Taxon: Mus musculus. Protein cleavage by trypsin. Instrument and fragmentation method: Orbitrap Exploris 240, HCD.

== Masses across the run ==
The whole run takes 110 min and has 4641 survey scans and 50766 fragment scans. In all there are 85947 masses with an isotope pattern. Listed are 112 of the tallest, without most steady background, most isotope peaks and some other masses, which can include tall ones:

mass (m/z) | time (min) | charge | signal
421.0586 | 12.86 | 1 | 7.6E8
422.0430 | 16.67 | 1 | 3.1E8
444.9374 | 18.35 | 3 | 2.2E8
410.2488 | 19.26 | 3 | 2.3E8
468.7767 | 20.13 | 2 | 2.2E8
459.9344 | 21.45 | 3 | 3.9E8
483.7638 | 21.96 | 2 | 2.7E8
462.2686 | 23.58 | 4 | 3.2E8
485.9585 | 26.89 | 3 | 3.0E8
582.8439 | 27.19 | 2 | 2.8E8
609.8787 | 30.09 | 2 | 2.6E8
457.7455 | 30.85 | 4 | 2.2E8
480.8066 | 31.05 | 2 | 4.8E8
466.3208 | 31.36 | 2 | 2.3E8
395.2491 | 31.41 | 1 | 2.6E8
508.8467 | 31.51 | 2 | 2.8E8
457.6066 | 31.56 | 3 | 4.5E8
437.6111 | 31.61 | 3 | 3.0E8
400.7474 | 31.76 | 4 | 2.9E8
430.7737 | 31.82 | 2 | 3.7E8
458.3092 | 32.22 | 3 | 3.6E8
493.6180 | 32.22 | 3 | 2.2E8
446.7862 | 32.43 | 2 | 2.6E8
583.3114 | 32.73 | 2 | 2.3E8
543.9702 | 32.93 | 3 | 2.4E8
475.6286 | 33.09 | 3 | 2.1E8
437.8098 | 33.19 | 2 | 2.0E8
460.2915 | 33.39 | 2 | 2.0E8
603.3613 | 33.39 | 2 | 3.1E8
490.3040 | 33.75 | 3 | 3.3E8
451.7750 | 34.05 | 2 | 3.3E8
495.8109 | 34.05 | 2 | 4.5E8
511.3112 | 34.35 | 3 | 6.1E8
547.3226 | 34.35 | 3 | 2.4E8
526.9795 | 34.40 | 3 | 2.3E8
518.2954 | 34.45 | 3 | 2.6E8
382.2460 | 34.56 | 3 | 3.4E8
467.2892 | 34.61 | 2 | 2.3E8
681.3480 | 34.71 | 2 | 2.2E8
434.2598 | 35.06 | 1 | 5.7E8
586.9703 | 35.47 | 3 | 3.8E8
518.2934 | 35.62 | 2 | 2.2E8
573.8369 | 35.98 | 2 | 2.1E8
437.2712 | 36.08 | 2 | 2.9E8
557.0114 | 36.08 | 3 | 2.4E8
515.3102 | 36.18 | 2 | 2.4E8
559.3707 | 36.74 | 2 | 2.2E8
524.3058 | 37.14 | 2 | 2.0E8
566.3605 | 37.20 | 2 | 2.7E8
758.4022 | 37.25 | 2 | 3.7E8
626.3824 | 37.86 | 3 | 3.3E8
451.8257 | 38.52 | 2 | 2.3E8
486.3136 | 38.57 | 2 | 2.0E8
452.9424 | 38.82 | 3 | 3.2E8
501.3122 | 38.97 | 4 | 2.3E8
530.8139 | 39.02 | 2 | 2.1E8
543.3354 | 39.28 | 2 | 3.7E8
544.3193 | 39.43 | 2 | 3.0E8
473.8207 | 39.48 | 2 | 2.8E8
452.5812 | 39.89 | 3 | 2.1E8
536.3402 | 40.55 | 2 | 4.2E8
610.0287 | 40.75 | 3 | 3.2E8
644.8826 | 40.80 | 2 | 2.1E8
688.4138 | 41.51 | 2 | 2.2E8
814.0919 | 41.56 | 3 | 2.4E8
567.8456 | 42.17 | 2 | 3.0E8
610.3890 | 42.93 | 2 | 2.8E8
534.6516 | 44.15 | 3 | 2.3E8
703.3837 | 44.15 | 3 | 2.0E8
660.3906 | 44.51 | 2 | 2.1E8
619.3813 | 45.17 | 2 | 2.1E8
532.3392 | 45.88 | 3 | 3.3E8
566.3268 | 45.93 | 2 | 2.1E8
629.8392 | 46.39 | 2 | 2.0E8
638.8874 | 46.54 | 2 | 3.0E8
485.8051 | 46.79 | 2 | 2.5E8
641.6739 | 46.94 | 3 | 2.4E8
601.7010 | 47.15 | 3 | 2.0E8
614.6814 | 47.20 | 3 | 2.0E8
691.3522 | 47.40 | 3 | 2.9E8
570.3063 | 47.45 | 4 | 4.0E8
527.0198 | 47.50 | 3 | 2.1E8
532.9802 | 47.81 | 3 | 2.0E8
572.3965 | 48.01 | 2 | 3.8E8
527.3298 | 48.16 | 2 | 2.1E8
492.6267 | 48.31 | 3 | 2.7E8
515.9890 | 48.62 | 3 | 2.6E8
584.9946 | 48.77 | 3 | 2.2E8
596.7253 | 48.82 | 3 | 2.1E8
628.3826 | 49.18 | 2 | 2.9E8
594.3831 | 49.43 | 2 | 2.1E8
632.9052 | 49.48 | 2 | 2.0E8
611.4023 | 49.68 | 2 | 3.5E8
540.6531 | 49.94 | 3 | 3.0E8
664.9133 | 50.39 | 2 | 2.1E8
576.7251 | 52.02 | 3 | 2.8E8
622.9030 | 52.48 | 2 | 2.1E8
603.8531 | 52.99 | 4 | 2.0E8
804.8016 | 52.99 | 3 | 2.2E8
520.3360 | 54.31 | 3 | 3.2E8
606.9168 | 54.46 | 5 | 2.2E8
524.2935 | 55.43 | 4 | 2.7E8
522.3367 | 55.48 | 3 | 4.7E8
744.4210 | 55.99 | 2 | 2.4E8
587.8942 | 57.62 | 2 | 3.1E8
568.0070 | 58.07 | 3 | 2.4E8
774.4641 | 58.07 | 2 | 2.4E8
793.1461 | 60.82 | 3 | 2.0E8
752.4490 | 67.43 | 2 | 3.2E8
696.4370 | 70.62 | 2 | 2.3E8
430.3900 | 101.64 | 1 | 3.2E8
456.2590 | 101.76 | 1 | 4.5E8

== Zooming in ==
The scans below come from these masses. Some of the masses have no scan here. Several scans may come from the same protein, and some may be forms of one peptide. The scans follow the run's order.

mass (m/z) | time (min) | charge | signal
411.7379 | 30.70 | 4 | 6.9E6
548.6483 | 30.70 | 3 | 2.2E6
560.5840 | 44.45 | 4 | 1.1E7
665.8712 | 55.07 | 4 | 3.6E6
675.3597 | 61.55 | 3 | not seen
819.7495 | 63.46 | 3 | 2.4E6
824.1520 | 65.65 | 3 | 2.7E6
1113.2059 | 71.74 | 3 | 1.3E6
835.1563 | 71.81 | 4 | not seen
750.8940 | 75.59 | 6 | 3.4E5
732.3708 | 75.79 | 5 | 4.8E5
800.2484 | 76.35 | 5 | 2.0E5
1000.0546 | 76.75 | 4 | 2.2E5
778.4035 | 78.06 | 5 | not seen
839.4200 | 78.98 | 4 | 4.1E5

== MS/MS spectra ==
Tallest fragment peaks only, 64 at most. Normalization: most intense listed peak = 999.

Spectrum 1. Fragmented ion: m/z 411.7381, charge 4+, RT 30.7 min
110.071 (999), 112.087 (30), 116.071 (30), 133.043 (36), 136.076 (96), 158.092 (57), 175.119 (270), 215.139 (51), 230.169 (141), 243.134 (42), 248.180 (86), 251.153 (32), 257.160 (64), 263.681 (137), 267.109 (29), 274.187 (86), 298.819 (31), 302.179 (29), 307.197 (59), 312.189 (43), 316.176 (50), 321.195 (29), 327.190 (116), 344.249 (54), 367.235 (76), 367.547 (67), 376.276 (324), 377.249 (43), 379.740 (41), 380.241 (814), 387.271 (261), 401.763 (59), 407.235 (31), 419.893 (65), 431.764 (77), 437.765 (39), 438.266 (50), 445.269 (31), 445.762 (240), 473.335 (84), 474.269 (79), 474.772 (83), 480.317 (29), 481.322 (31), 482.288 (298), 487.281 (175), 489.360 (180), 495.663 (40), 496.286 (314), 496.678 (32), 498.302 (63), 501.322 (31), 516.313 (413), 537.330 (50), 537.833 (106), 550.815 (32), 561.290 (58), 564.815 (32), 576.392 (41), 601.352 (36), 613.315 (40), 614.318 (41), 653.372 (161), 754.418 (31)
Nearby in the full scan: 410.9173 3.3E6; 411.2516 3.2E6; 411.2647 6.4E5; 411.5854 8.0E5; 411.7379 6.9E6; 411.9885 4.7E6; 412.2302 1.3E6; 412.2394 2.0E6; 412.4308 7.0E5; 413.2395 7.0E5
Assigned peaks: {"110.071": "immonium H", "112.087": "immonium R-NH3", "158.092": "y1-NH3", "175.119": "y1", "215.139": "int(EL-CO)", "230.169": "cleaved tag", "243.134": "int(EL)", "257.160": "y2-NH3", "267.109": "int(HE)", "274.187": "y2", "327.190": "y5 2+", "380.241": "b3 2+", "387.271": "y3", "407.235": "prec-H2O 4+", "419.893": "b7 3+", "445.762": "b4 2+", "487.281": "b5-H2O 2+", "496.286": "b5 2+", "498.302": "y4-H2O", "516.313": "y4", "564.815": "b6 2+", "653.372": "y5", "754.418": "y6"}
Sequence: [TMT6plex]-K[TMT6plex]GDMTHELVR
P(correct): 99%
Source protein: Tensin-1 (Tns1, E9Q0S6)

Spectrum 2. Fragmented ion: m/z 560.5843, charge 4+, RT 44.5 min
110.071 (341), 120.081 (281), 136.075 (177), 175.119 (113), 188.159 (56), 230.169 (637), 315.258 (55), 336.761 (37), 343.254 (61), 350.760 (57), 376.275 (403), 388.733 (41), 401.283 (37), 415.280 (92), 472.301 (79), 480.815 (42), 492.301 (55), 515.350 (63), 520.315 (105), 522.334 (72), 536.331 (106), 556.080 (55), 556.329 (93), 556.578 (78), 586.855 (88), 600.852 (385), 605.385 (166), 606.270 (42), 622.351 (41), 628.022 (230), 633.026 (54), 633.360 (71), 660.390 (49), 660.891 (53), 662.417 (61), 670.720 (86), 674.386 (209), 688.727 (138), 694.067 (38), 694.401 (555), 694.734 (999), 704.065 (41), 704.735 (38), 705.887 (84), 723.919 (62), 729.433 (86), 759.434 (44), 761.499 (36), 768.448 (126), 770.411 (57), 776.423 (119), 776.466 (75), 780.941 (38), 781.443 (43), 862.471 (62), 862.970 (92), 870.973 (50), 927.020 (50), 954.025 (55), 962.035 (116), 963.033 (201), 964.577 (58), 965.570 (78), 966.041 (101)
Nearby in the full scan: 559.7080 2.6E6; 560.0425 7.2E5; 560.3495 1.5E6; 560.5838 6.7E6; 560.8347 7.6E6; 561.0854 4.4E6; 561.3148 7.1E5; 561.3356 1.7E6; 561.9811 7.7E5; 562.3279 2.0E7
Assigned peaks: {"120.081": "immonium F", "230.169": "cleaved tag", "315.258": "a1", "343.254": "b1", "350.760": "b2 2+", "376.275": "y1", "388.733": "y4-NH3 2+", "415.280": "b3 2+", "472.301": "b4 2+", "515.350": "y2-NH3", "520.315": "y6 2+", "536.331": "b5 2+", "556.080": "prec-H2O 4+", "556.329": "prec-NH3 4+", "556.578": "prec-NH3 4+ iso1", "600.852": "b6 2+", "633.026": "y11 3+", "633.360": "y11 3+ iso1", "662.417": "y3-NH3", "674.386": "b7 2+", "705.887": "y9 2+", "723.919": "b8 2+", "770.411": "y10 2+", "776.466": "y4-NH3", "780.941": "b9 2+", "781.443": "b9 2+ iso1"}
Sequence: [TMT6plex]-LK[TMT6plex]ENQEFVNFRK[TMT6plex]
P(correct): 99%
Source protein: Protein NipSnap homolog 2 (Nipsnap2, O55126)

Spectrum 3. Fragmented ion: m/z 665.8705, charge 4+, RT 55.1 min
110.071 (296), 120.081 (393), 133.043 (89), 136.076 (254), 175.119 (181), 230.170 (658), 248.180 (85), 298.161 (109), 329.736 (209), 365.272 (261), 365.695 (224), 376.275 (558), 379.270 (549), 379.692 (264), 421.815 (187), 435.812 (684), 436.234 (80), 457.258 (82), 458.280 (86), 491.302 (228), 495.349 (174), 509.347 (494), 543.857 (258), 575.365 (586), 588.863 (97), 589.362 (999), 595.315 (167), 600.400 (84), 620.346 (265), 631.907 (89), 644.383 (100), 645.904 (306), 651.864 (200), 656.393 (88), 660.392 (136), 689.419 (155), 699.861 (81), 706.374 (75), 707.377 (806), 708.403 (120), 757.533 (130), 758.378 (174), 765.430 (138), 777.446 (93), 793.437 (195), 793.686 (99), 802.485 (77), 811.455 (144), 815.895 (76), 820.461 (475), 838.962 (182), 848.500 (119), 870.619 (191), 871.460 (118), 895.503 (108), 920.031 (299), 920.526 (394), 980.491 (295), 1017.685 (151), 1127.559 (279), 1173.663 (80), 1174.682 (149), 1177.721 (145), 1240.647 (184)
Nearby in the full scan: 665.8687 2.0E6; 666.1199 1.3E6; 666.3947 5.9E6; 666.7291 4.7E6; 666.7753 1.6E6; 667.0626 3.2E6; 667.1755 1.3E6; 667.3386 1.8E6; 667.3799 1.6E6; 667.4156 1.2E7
Assigned peaks: {"110.071": "immonium H", "120.081": "immonium F", "136.076": "immonium Y", "230.170": "cleaved tag", "298.161": "b4 2+", "376.275": "y1", "379.692": "b5 2+", "436.234": "b6 2+", "595.315": "b4", "651.864": "y9 2+", "708.403": "y10 2+", "758.378": "b5", "765.430": "y11 2+", "802.485": "y5", "838.962": "y12 2+", "871.460": "b6", "895.503": "y13 2+"}
Sequence: [TMT6plex]-HGGNYLLFNLSEQRPDITK[TMT6plex]
P(correct): 99%
Source protein: Tensin-1 (Tns1, E9Q0S6)
Probably mixed in: [TMT6plex]-K[TMT6plex]AVLFC[Carbamidomethyl]LSEDK[TMT6plex], charge 3, m/z 666.39; its peaks: y2 491.302, y3 620.346, y4 707.377, b3 757.533, y5 820.461, b4 870.619, y6 980.491, b5 1017.685, y7 1127.559, b6 1177.721, y8 1240.647

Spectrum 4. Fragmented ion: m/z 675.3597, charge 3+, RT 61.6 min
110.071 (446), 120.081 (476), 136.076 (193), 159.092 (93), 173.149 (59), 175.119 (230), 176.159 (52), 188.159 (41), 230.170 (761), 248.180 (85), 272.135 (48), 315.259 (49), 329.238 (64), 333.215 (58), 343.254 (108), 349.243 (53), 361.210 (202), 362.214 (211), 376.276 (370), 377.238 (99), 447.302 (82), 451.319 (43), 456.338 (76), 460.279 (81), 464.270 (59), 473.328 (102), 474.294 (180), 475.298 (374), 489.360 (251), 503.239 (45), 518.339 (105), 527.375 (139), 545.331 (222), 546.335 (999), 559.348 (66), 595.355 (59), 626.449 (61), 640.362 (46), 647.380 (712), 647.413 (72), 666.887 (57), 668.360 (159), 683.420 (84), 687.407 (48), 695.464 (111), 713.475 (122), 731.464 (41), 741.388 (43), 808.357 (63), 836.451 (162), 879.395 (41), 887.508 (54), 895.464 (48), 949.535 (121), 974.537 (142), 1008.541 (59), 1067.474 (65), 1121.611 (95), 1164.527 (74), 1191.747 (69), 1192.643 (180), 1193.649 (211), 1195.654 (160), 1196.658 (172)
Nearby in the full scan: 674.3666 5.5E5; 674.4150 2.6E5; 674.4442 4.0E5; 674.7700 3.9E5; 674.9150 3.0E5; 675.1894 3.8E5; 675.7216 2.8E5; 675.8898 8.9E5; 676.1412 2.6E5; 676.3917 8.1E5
Assigned peaks: {"120.081": "immonium F", "175.119": "y1", "230.170": "cleaved tag", "315.259": "a1", "343.254": "b1", "456.338": "b2", "527.375": "b3", "626.449": "b4", "695.464": "b5-H2O", "713.475": "b5", "808.357": "y6", "879.395": "y7", "1067.474": "y9", "1164.527": "y10"}
Sequence: [TMT6plex]-IIAVSFPSTANEENFR
P(correct): 99%
Source protein: Tensin-1 (Tns1, E9Q0S6)

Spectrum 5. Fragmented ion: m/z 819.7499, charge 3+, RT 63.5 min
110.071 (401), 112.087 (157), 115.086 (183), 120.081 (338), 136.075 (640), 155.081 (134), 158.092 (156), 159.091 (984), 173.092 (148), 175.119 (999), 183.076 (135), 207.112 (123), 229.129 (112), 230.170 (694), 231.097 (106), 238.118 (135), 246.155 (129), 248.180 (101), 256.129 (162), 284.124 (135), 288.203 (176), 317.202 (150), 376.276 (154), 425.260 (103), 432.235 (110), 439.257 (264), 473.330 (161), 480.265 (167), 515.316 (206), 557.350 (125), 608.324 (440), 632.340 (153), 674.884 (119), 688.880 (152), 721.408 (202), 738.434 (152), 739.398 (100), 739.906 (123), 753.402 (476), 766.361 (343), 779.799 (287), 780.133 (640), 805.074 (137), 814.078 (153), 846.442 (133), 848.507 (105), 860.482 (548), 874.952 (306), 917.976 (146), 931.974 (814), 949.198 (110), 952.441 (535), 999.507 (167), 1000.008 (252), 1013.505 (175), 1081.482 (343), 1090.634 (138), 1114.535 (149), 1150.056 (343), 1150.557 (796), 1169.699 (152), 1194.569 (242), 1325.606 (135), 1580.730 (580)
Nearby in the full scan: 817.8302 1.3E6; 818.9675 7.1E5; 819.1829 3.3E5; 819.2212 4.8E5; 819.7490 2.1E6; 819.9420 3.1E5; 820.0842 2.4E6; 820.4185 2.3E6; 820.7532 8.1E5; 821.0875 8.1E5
Assigned peaks: {"112.087": "immonium R-NH3", "136.075": "immonium Y", "155.081": "int(PG)", "158.092": "y1-NH3", "159.091": "immonium W", "175.119": "y1", "229.129": "y2-NH3", "230.170": "cleaved tag", "238.118": "int(PGT-H2O)", "246.155": "y2", "256.129": "int(PGT)", "317.202": "b1", "432.235": "y3", "439.257": "b5 2+", "480.265": "b2", "608.324": "b3", "632.340": "b9 2+", "688.880": "b10 2+", "721.408": "b4", "753.402": "b11 2+", "766.361": "y6", "814.078": "prec-NH3 3+", "846.442": "b12 2+", "860.482": "b5-NH3", "874.952": "b13 2+", "931.974": "b14 2+", "952.441": "y7", "1013.505": "b15 2+", "1081.482": "y8", "1194.569": "y9", "1325.606": "y10", "1580.730": "y13"}
Sequence: [TMT6plex]-SYQLRPGTMIEWGNYWAR
P(correct): 99%
Source protein: Protein NipSnap homolog 2 (Nipsnap2, O55126)

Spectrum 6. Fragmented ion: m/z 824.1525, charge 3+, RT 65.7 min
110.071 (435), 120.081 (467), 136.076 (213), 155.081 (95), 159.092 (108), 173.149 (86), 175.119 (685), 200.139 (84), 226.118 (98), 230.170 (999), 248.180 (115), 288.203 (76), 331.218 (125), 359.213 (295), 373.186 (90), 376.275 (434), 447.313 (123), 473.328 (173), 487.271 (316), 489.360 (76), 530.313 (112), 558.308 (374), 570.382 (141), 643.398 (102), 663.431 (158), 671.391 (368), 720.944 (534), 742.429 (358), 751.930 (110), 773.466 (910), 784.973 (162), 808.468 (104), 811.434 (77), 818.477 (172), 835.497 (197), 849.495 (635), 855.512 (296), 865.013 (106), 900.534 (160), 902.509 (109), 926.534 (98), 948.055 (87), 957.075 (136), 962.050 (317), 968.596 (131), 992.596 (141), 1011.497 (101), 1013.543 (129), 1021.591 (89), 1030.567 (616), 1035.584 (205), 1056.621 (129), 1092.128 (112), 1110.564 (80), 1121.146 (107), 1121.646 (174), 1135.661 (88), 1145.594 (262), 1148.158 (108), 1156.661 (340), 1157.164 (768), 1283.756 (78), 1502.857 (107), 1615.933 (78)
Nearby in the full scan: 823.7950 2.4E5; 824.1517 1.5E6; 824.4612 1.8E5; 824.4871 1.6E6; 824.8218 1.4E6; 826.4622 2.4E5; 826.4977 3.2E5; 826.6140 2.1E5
Assigned peaks: {"120.081": "immonium F", "155.081": "int(PG)", "175.119": "y1", "226.118": "int(PGA)", "230.170": "cleaved tag", "288.203": "y2", "331.218": "a1", "359.213": "b1", "373.186": "int(PGAF)", "487.271": "b2", "530.313": "a3", "558.308": "b3", "643.398": "a4", "663.431": "b8 2+", "671.391": "b4", "720.944": "b9 2+", "742.429": "b5", "751.930": "y11 2+", "773.466": "y7", "784.973": "b10 2+", "808.468": "y12 2+", "818.477": "prec-NH3 3+", "849.495": "b11 2+", "855.512": "b6", "865.013": "y13 2+", "900.534": "y14 2+", "902.509": "y8", "926.534": "b13 2+", "957.075": "y15 2+", "962.050": "b14 2+", "968.596": "b7", "992.596": "y16 2+", "1013.543": "y9-NH3", "1030.567": "y9", "1035.584": "b15 2+", "1056.621": "y17 2+", "1092.128": "b16 2+", "1145.594": "y10", "1502.857": "y11", "1615.933": "y12"}
Sequence: [TMT6plex]-EQAIALLK[TMT6plex]DQEPGAFIIR
P(correct): 99%
Source protein: Tensin-1 (Tns1, E9Q0S6)

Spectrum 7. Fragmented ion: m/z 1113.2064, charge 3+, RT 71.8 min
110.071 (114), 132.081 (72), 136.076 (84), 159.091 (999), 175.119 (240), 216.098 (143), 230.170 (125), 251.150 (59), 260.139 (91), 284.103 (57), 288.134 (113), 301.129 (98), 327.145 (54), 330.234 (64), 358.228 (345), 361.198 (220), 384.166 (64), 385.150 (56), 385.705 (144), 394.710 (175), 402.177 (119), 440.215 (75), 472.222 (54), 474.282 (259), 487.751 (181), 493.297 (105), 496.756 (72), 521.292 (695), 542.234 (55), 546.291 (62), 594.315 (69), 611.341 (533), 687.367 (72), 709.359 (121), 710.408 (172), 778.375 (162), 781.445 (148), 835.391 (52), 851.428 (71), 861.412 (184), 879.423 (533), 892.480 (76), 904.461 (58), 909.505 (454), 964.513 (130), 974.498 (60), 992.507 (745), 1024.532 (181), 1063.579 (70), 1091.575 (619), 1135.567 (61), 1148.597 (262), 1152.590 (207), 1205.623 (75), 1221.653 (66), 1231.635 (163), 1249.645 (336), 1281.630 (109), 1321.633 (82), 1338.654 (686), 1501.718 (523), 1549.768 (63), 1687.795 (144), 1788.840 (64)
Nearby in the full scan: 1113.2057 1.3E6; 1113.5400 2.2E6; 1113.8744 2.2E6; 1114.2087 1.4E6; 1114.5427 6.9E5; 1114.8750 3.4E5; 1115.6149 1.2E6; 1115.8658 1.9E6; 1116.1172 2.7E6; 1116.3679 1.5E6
Assigned peaks: {"110.071": "immonium H", "136.076": "immonium Y", "159.091": "immonium W", "175.119": "y1", "216.098": "int(NT)", "230.170": "cleaved tag", "251.150": "int(HL)", "260.139": "int(TW-CO)", "288.134": "int(TW)", "301.129": "int(WN)", "330.234": "a1", "358.228": "b1", "361.198": "y2", "384.166": "int(TWN-H2O)", "402.177": "int(TWN)", "472.222": "int(PC[Carbamidomethyl]TL)", "474.282": "y3", "493.297": "a2", "521.292": "b2", "594.315": "y4-NH3", "611.341": "y4", "710.408": "y5", "778.375": "b4", "781.445": "y6", "835.391": "y13-H2O 2+", "851.428": "a5", "861.412": "b5-H2O", "879.423": "b5", "892.480": "y7-NH3", "909.505": "y7", "964.513": "a6", "974.498": "b6-H2O", "992.507": "b6", "1024.532": "y8", "1063.579": "a7", "1091.575": "b7", "1135.567": "y9-NH3", "1148.597": "b8", "1152.590": "y9", "1221.653": "a9", "1231.635": "b9-H2O", "1249.645": "b9", "1281.630": "y10", "1321.633": "y11-NH3", "1338.654": "y11", "1501.718": "y12", "1549.768": "b11", "1687.795": "y13", "1788.840": "y14"}
Sequence: [TMT6plex]-QYPC[Carbamidomethyl]TLVGTWNTWYGEQDQAVHLWR
P(correct): 99%
Source protein: Protein NipSnap homolog 2 (Nipsnap2, O55126)

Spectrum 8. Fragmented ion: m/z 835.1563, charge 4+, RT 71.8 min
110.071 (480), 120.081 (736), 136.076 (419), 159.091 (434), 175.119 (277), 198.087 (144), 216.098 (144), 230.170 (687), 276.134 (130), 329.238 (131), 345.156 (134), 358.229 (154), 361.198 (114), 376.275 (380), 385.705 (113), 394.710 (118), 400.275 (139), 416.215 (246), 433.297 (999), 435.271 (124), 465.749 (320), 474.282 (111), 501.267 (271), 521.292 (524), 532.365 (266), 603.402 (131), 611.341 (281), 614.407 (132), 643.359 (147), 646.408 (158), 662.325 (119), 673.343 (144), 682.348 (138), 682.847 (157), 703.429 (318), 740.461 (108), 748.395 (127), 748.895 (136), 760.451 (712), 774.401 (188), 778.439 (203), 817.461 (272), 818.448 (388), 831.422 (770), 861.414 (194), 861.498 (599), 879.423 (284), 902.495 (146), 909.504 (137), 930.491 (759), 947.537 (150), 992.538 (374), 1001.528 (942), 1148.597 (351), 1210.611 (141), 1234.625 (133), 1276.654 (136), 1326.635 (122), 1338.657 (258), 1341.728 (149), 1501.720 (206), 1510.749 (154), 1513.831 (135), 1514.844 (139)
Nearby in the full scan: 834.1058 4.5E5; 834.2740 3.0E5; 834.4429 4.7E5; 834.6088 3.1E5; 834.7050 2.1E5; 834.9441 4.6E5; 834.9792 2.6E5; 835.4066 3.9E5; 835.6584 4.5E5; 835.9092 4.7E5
Same neutral mass as scan 7, at another charge and at about the same time. The peaks in common include scan 7's b8, y1, y2, y3, y4, y7, y11 and y12.
Assigned peaks: {"110.071": "immonium H", "136.076": "immonium Y", "159.091": "immonium W", "175.119": "y1", "230.170": "cleaved tag", "345.156": "int(GTW)", "358.229": "b1", "361.198": "y2", "474.282": "y3", "521.292": "b2", "611.341": "y4", "861.414": "b5-H2O", "879.423": "b5", "909.504": "y7", "1148.597": "b8", "1338.657": "y11", "1501.720": "y12"}
Sequence: [TMT6plex]-QYPC[Carbamidomethyl]TLVGTWNTWYGEQDQAVHLWR
P(correct): 90%
Source protein: Protein NipSnap homolog 2 (Nipsnap2, O55126)

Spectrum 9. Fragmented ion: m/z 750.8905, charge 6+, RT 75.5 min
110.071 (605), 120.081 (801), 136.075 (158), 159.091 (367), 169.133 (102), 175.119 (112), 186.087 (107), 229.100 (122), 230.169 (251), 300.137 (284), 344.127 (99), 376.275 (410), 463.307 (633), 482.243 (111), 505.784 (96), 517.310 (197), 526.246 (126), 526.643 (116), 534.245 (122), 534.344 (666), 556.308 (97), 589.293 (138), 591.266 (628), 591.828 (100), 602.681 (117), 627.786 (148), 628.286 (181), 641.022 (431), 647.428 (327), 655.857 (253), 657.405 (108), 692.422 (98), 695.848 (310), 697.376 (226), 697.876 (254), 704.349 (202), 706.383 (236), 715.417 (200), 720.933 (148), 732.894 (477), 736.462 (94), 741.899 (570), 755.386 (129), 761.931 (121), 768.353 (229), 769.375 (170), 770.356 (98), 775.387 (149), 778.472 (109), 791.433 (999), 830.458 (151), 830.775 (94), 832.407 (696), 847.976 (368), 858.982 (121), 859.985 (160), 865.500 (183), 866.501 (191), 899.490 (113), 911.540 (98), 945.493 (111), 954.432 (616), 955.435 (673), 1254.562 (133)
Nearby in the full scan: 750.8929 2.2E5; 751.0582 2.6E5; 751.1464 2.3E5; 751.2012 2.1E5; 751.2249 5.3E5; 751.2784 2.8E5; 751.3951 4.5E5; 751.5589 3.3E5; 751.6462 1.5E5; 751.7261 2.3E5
Assigned peaks: {"110.071": "immonium H", "120.081": "immonium F", "136.075": "immonium Y", "159.091": "immonium W", "175.119": "y1", "230.169": "cleaved tag", "517.310": "y4", "589.293": "b8 2+", "695.848": "b11 2+", "761.931": "y10 2+", "769.375": "b12 2+", "830.458": "y11 2+"}
Sequence: [TMT6plex]-FRQDSNEAVGGFFSQIGQLYMVHHLWAYK[TMT6plex]DLQTR
P(correct): 60%
Source protein: a variant or close relative of Protein NipSnap homolog 2 (Nipsnap2, O55126), if the peptide is right

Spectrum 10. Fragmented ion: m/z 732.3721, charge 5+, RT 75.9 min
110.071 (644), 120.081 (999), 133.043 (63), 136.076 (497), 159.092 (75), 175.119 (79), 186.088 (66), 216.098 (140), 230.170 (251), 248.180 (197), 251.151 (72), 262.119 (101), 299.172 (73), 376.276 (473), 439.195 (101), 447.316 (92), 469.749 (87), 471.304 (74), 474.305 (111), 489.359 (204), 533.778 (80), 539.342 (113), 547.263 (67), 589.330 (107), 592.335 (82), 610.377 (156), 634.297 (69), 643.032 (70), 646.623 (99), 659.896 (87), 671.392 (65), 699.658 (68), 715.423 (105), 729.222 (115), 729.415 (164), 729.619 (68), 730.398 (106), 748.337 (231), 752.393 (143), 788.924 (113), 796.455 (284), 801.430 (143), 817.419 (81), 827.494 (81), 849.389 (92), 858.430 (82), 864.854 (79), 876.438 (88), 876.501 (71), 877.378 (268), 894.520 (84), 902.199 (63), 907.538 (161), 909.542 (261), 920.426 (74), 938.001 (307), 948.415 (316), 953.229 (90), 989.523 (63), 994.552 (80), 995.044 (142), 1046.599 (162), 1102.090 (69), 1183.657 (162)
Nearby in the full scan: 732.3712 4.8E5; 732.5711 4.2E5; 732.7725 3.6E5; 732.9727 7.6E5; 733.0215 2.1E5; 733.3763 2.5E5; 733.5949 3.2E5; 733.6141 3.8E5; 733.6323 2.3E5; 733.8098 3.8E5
Assigned peaks: {"110.071": "immonium H", "120.081": "immonium F", "136.076": "immonium Y", "159.092": "immonium W", "186.088": "int(GQ)", "216.098": "int(SQ)", "230.170": "cleaved tag", "251.151": "int(HL)", "262.119": "int(GGF)", "299.172": "int(QIG)", "376.276": "y1", "439.195": "b7 2+", "539.342": "y2", "547.263": "b4", "592.335": "y7 2+", "610.377": "y3", "634.297": "b5", "748.337": "b6", "788.924": "y10 2+", "796.455": "y4", "849.389": "a7", "877.378": "b7", "909.542": "y5", "920.426": "a8", "938.001": "y13 2+", "948.415": "b8", "994.552": "y14 2+", "1046.599": "y6", "1102.090": "y16 2+", "1183.657": "y7"}
Sequence: FRQDSNEAVGGFFSQIGQLYMVHHLWAYK[TMT6plex]
P(correct): 99%
Source protein: a variant or close relative of Protein NipSnap homolog 2 (Nipsnap2, O55126)

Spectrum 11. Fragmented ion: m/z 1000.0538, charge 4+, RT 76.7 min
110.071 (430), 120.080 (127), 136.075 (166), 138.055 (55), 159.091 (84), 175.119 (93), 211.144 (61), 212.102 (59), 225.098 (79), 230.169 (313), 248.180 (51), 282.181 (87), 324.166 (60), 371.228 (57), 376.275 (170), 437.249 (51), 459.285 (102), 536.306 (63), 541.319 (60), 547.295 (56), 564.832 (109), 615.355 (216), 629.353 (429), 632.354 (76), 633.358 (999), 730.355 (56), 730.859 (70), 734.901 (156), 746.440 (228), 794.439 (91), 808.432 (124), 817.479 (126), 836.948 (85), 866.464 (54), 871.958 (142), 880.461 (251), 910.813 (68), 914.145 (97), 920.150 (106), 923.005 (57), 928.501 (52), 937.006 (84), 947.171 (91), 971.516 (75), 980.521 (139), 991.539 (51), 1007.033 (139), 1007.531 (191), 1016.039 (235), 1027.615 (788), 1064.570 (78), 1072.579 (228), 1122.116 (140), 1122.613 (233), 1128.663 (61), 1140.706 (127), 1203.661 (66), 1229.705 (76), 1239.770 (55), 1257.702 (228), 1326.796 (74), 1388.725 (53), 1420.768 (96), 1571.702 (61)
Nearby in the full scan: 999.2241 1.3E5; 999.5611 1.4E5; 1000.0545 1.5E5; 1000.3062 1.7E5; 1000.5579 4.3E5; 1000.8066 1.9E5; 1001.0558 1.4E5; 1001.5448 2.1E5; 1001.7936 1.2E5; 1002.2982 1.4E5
Assigned peaks: {"110.071": "immonium H", "120.080": "immonium F", "136.075": "immonium Y", "211.144": "int(IP)", "212.102": "int(PN)", "225.098": "int(HS)", "230.169": "cleaved tag", "282.181": "int(PLA)", "324.166": "int(HSV)", "371.228": "int(SALV)", "376.275": "y1", "437.249": "int(HSVI)", "459.285": "b4 2+", "536.306": "y2", "564.832": "b6 2+", "629.353": "b7 2+", "633.358": "y3", "734.901": "b9 2+", "746.440": "y4", "808.432": "b10 2+", "817.479": "y5", "836.948": "b11 2+", "880.461": "b12 2+", "920.150": "b21 3+", "937.006": "b13 2+", "971.516": "b14-H2O 2+", "980.521": "b14 2+", "1007.033": "b15-H2O 2+", "1007.531": "b15-NH3 2+", "1016.039": "b15 2+", "1027.615": "y7", "1072.579": "b16 2+", "1122.116": "b17 2+", "1122.613": "b17 2+ iso1", "1128.663": "b6", "1140.706": "y8", "1229.705": "a7", "1239.770": "y9", "1257.702": "b7", "1326.796": "y10"}
Sequence: [TMT6plex]-LK[TMT6plex]GC[Carbamidomethyl]PNEPNFGSLSALVYQHSVIPLALPC[Carbamidomethyl]K[TMT6plex]
P(correct): 99%
Source protein: Tensin-1 (Tns1, E9Q0S6)

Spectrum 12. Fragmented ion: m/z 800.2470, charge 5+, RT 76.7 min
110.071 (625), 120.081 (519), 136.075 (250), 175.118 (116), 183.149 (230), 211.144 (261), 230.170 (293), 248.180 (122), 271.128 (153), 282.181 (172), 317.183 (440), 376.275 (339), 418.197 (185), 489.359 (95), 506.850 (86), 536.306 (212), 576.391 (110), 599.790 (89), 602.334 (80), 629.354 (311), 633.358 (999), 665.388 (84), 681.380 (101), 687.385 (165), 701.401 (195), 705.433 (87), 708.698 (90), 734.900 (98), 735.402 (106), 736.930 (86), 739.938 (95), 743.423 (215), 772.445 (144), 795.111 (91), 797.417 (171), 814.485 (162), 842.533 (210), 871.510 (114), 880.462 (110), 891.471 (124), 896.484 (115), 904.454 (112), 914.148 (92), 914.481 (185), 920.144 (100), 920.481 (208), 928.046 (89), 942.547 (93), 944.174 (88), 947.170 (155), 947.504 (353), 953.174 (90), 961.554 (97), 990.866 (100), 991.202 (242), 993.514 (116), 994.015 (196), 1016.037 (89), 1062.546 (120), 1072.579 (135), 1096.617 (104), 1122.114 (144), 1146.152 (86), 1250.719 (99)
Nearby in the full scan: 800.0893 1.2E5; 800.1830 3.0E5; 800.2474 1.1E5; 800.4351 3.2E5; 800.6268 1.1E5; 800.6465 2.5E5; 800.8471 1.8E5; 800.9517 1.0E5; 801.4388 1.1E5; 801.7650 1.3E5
The same neutral mass as scan 11, at another charge and at about the same time. Shared peaks include that scan's b12 2+, b15 2+, b16 2+, b17 2+, b21 3+, y1, y2 and y3.
Assigned peaks: {"110.071": "immonium H", "120.081": "immonium F", "136.075": "immonium Y", "183.149": "int(IP-CO)", "211.144": "int(IP)", "230.170": "cleaved tag", "282.181": "int(PLA)", "317.183": "y3 2+", "376.275": "y1", "536.306": "y2", "629.354": "b7 2+", "633.358": "y3", "734.900": "b9 2+", "735.402": "b9 2+ iso1", "880.462": "b12 2+", "920.144": "b21 3+", "920.481": "b21 3+ iso1", "953.174": "b22 3+", "990.866": "b23 3+", "991.202": "b23 3+ iso1", "1016.037": "b15 2+", "1072.579": "b16 2+", "1122.114": "b17 2+"}
Sequence: [TMT6plex]-LK[TMT6plex]GC[Carbamidomethyl]PNEPNFGSLSALVYQHSVIPLALPC[Carbamidomethyl]K[TMT6plex]
P(correct): 90%
Source protein: Tensin-1 (Tns1, E9Q0S6)

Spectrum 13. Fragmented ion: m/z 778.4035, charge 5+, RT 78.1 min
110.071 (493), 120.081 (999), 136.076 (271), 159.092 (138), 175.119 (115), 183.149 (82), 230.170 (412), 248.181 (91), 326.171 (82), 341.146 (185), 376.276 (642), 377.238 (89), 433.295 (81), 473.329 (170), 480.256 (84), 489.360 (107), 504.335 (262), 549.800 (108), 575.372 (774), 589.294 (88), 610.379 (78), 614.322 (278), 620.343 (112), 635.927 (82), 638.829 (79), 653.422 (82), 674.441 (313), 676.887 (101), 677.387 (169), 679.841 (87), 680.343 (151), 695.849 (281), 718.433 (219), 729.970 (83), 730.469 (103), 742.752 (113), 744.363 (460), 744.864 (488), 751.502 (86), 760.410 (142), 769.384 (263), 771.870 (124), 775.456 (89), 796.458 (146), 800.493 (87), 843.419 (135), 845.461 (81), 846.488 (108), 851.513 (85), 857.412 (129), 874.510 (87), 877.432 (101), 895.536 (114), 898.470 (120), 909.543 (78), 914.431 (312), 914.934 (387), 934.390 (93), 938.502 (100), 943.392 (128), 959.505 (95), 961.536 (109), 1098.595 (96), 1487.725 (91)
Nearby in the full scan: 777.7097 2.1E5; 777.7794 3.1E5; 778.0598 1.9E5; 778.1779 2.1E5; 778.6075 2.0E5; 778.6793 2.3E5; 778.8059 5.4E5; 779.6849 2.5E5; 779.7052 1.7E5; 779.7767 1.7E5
Assigned peaks: {"110.071": "immonium H", "120.081": "immonium F", "136.076": "immonium Y", "159.092": "immonium W", "230.170": "cleaved tag", "376.276": "y1", "377.238": "b1", "589.294": "b8 2+", "610.379": "y3", "638.829": "b9 2+", "695.849": "b11 2+", "769.384": "b12 2+", "796.458": "y4", "845.461": "y11 2+", "877.432": "b14-H2O 2+", "909.543": "y5"}
Sequence: [TMT6plex]-FRQDSNEAVGGFFSQIGQLYMVHHLWAYK[TMT6plex] isolated at M+1
P(correct): 85%
Source protein: a variant or close relative of Protein NipSnap homolog 2 (Nipsnap2, O55126)

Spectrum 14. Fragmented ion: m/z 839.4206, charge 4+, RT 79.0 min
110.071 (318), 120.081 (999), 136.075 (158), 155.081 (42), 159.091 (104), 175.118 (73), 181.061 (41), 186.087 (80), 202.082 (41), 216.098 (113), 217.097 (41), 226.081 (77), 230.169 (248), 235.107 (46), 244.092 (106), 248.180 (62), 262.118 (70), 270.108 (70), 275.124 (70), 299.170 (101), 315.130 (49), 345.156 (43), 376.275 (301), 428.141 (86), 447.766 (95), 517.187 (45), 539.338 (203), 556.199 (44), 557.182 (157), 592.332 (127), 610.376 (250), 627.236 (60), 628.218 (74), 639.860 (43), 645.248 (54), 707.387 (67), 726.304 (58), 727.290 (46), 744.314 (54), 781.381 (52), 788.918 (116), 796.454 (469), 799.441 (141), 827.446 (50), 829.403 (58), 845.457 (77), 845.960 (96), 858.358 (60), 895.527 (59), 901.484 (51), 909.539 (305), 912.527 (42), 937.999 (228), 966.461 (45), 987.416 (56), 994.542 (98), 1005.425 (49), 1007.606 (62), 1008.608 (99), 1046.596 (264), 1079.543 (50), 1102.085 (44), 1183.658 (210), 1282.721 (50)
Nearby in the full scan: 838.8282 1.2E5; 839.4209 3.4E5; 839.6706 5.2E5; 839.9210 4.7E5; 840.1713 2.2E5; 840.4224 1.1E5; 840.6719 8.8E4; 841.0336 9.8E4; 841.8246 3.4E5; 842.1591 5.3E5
Against scan 10, this peptide measures about 303.17 Da lighter. Recurring here: scan 10's y5, y6, y7, y7 2+, y10 2+, y13 2+, y14 2+ and y16 2+. Moved by the same mass: scan 10's b4 to 244.092 (b2 here), b8 to 645.248 (b6 here).
Assigned peaks: {"110.071": "immonium H", "120.081": "immonium F", "136.075": "immonium Y", "159.091": "immonium W", "186.087": "int(GQ)", "202.082": "int(SN)", "216.098": "a2", "217.097": "int(FS-H2O)", "226.081": "b2-H2O", "230.169": "cleaved tag", "235.107": "int(FS)", "244.092": "b2", "262.118": "int(GGF)", "275.124": "int(HH)", "299.170": "int(QIG)", "315.130": "int(NEA)", "376.275": "y1", "428.141": "b4-NH3", "539.338": "y2", "556.199": "b5-H2O", "557.182": "b5-NH3", "592.332": "y7 2+", "610.376": "y3", "627.236": "b6-H2O", "628.218": "b6-NH3", "645.248": "b6", "707.387": "y9 2+", "726.304": "b7-H2O", "727.290": "b7-NH3", "744.314": "b7", "788.918": "y10 2+", "796.454": "y4", "845.457": "y11 2+", "845.960": "y11 2+ iso1", "858.358": "b9", "909.539": "y5", "937.999": "y13 2+", "987.416": "b10-H2O", "994.542": "y14 2+", "1005.425": "b10", "1046.596": "y6", "1102.085": "y16 2+", "1183.658": "y7", "1282.721": "y8"}
Sequence: QDSNEAVGGFFSQIGQLYMVHHLWAYK[TMT6plex]
P(correct): 99%
Source protein: a variant or close relative of Protein NipSnap homolog 2 (Nipsnap2, O55126)

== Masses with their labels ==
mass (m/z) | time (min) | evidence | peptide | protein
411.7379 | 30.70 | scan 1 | [TMT6plex]-K[TMT6plex]GDMTHELVR | Tns1
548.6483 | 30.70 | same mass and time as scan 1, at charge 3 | [TMT6plex]-K[TMT6plex]GDMTHELVR | Tns1
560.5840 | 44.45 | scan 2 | [TMT6plex]-LK[TMT6plex]ENQEFVNFRK[TMT6plex] | Nipsnap2
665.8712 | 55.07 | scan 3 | [TMT6plex]-HGGNYLLFNLSEQRPDITK[TMT6plex] | Tns1
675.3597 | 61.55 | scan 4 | [TMT6plex]-IIAVSFPSTANEENFR | Tns1
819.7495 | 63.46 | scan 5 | [TMT6plex]-SYQLRPGTMIEWGNYWAR | Nipsnap2
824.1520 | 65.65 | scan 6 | [TMT6plex]-EQAIALLK[TMT6plex]DQEPGAFIIR | Tns1
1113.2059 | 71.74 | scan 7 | [TMT6plex]-QYPC[Carbamidomethyl]TLVGTWNTWYGEQDQAVHLWR | Nipsnap2
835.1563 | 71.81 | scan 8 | [TMT6plex]-QYPC[Carbamidomethyl]TLVGTWNTWYGEQDQAVHLWR | Nipsnap2
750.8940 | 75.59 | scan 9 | [TMT6plex]-FRQDSNEAVGGFFSQIGQLYMVHHLWAYK[TMT6plex]DLQTR (uncertain) | a variant or close relative of Nipsnap2, if the peptide is right
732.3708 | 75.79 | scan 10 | FRQDSNEAVGGFFSQIGQLYMVHHLWAYK[TMT6plex] | a variant or close relative of Nipsnap2
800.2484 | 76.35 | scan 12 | [TMT6plex]-LK[TMT6plex]GC[Carbamidomethyl]PNEPNFGSLSALVYQHSVIPLALPC[Carbamidomethyl]K[TMT6plex] | Tns1
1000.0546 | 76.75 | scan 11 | [TMT6plex]-LK[TMT6plex]GC[Carbamidomethyl]PNEPNFGSLSALVYQHSVIPLALPC[Carbamidomethyl]K[TMT6plex] | Tns1
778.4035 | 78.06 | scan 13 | [TMT6plex]-FRQDSNEAVGGFFSQIGQLYMVHHLWAYK[TMT6plex] isolated at M+1 | a variant or close relative of Nipsnap2
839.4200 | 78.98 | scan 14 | QDSNEAVGGFFSQIGQLYMVHHLWAYK[TMT6plex] | a variant or close relative of Nipsnap2

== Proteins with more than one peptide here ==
- Scans 1, 3, 4, 6, 11 and 12: 5 peptides of Tensin-1 (Tns1, E9Q0S6). These scans cover residues 193-208, 222-240, 1624-1641, 1669-1678 and 1691-1720 of its 1888 residues.
- Scans 2, 5, 7, 8, 10, 13 and 14: 5 peptides of Protein NipSnap homolog 2 (Nipsnap2, O55126) or of its close relatives. Scan 9 may belong here too.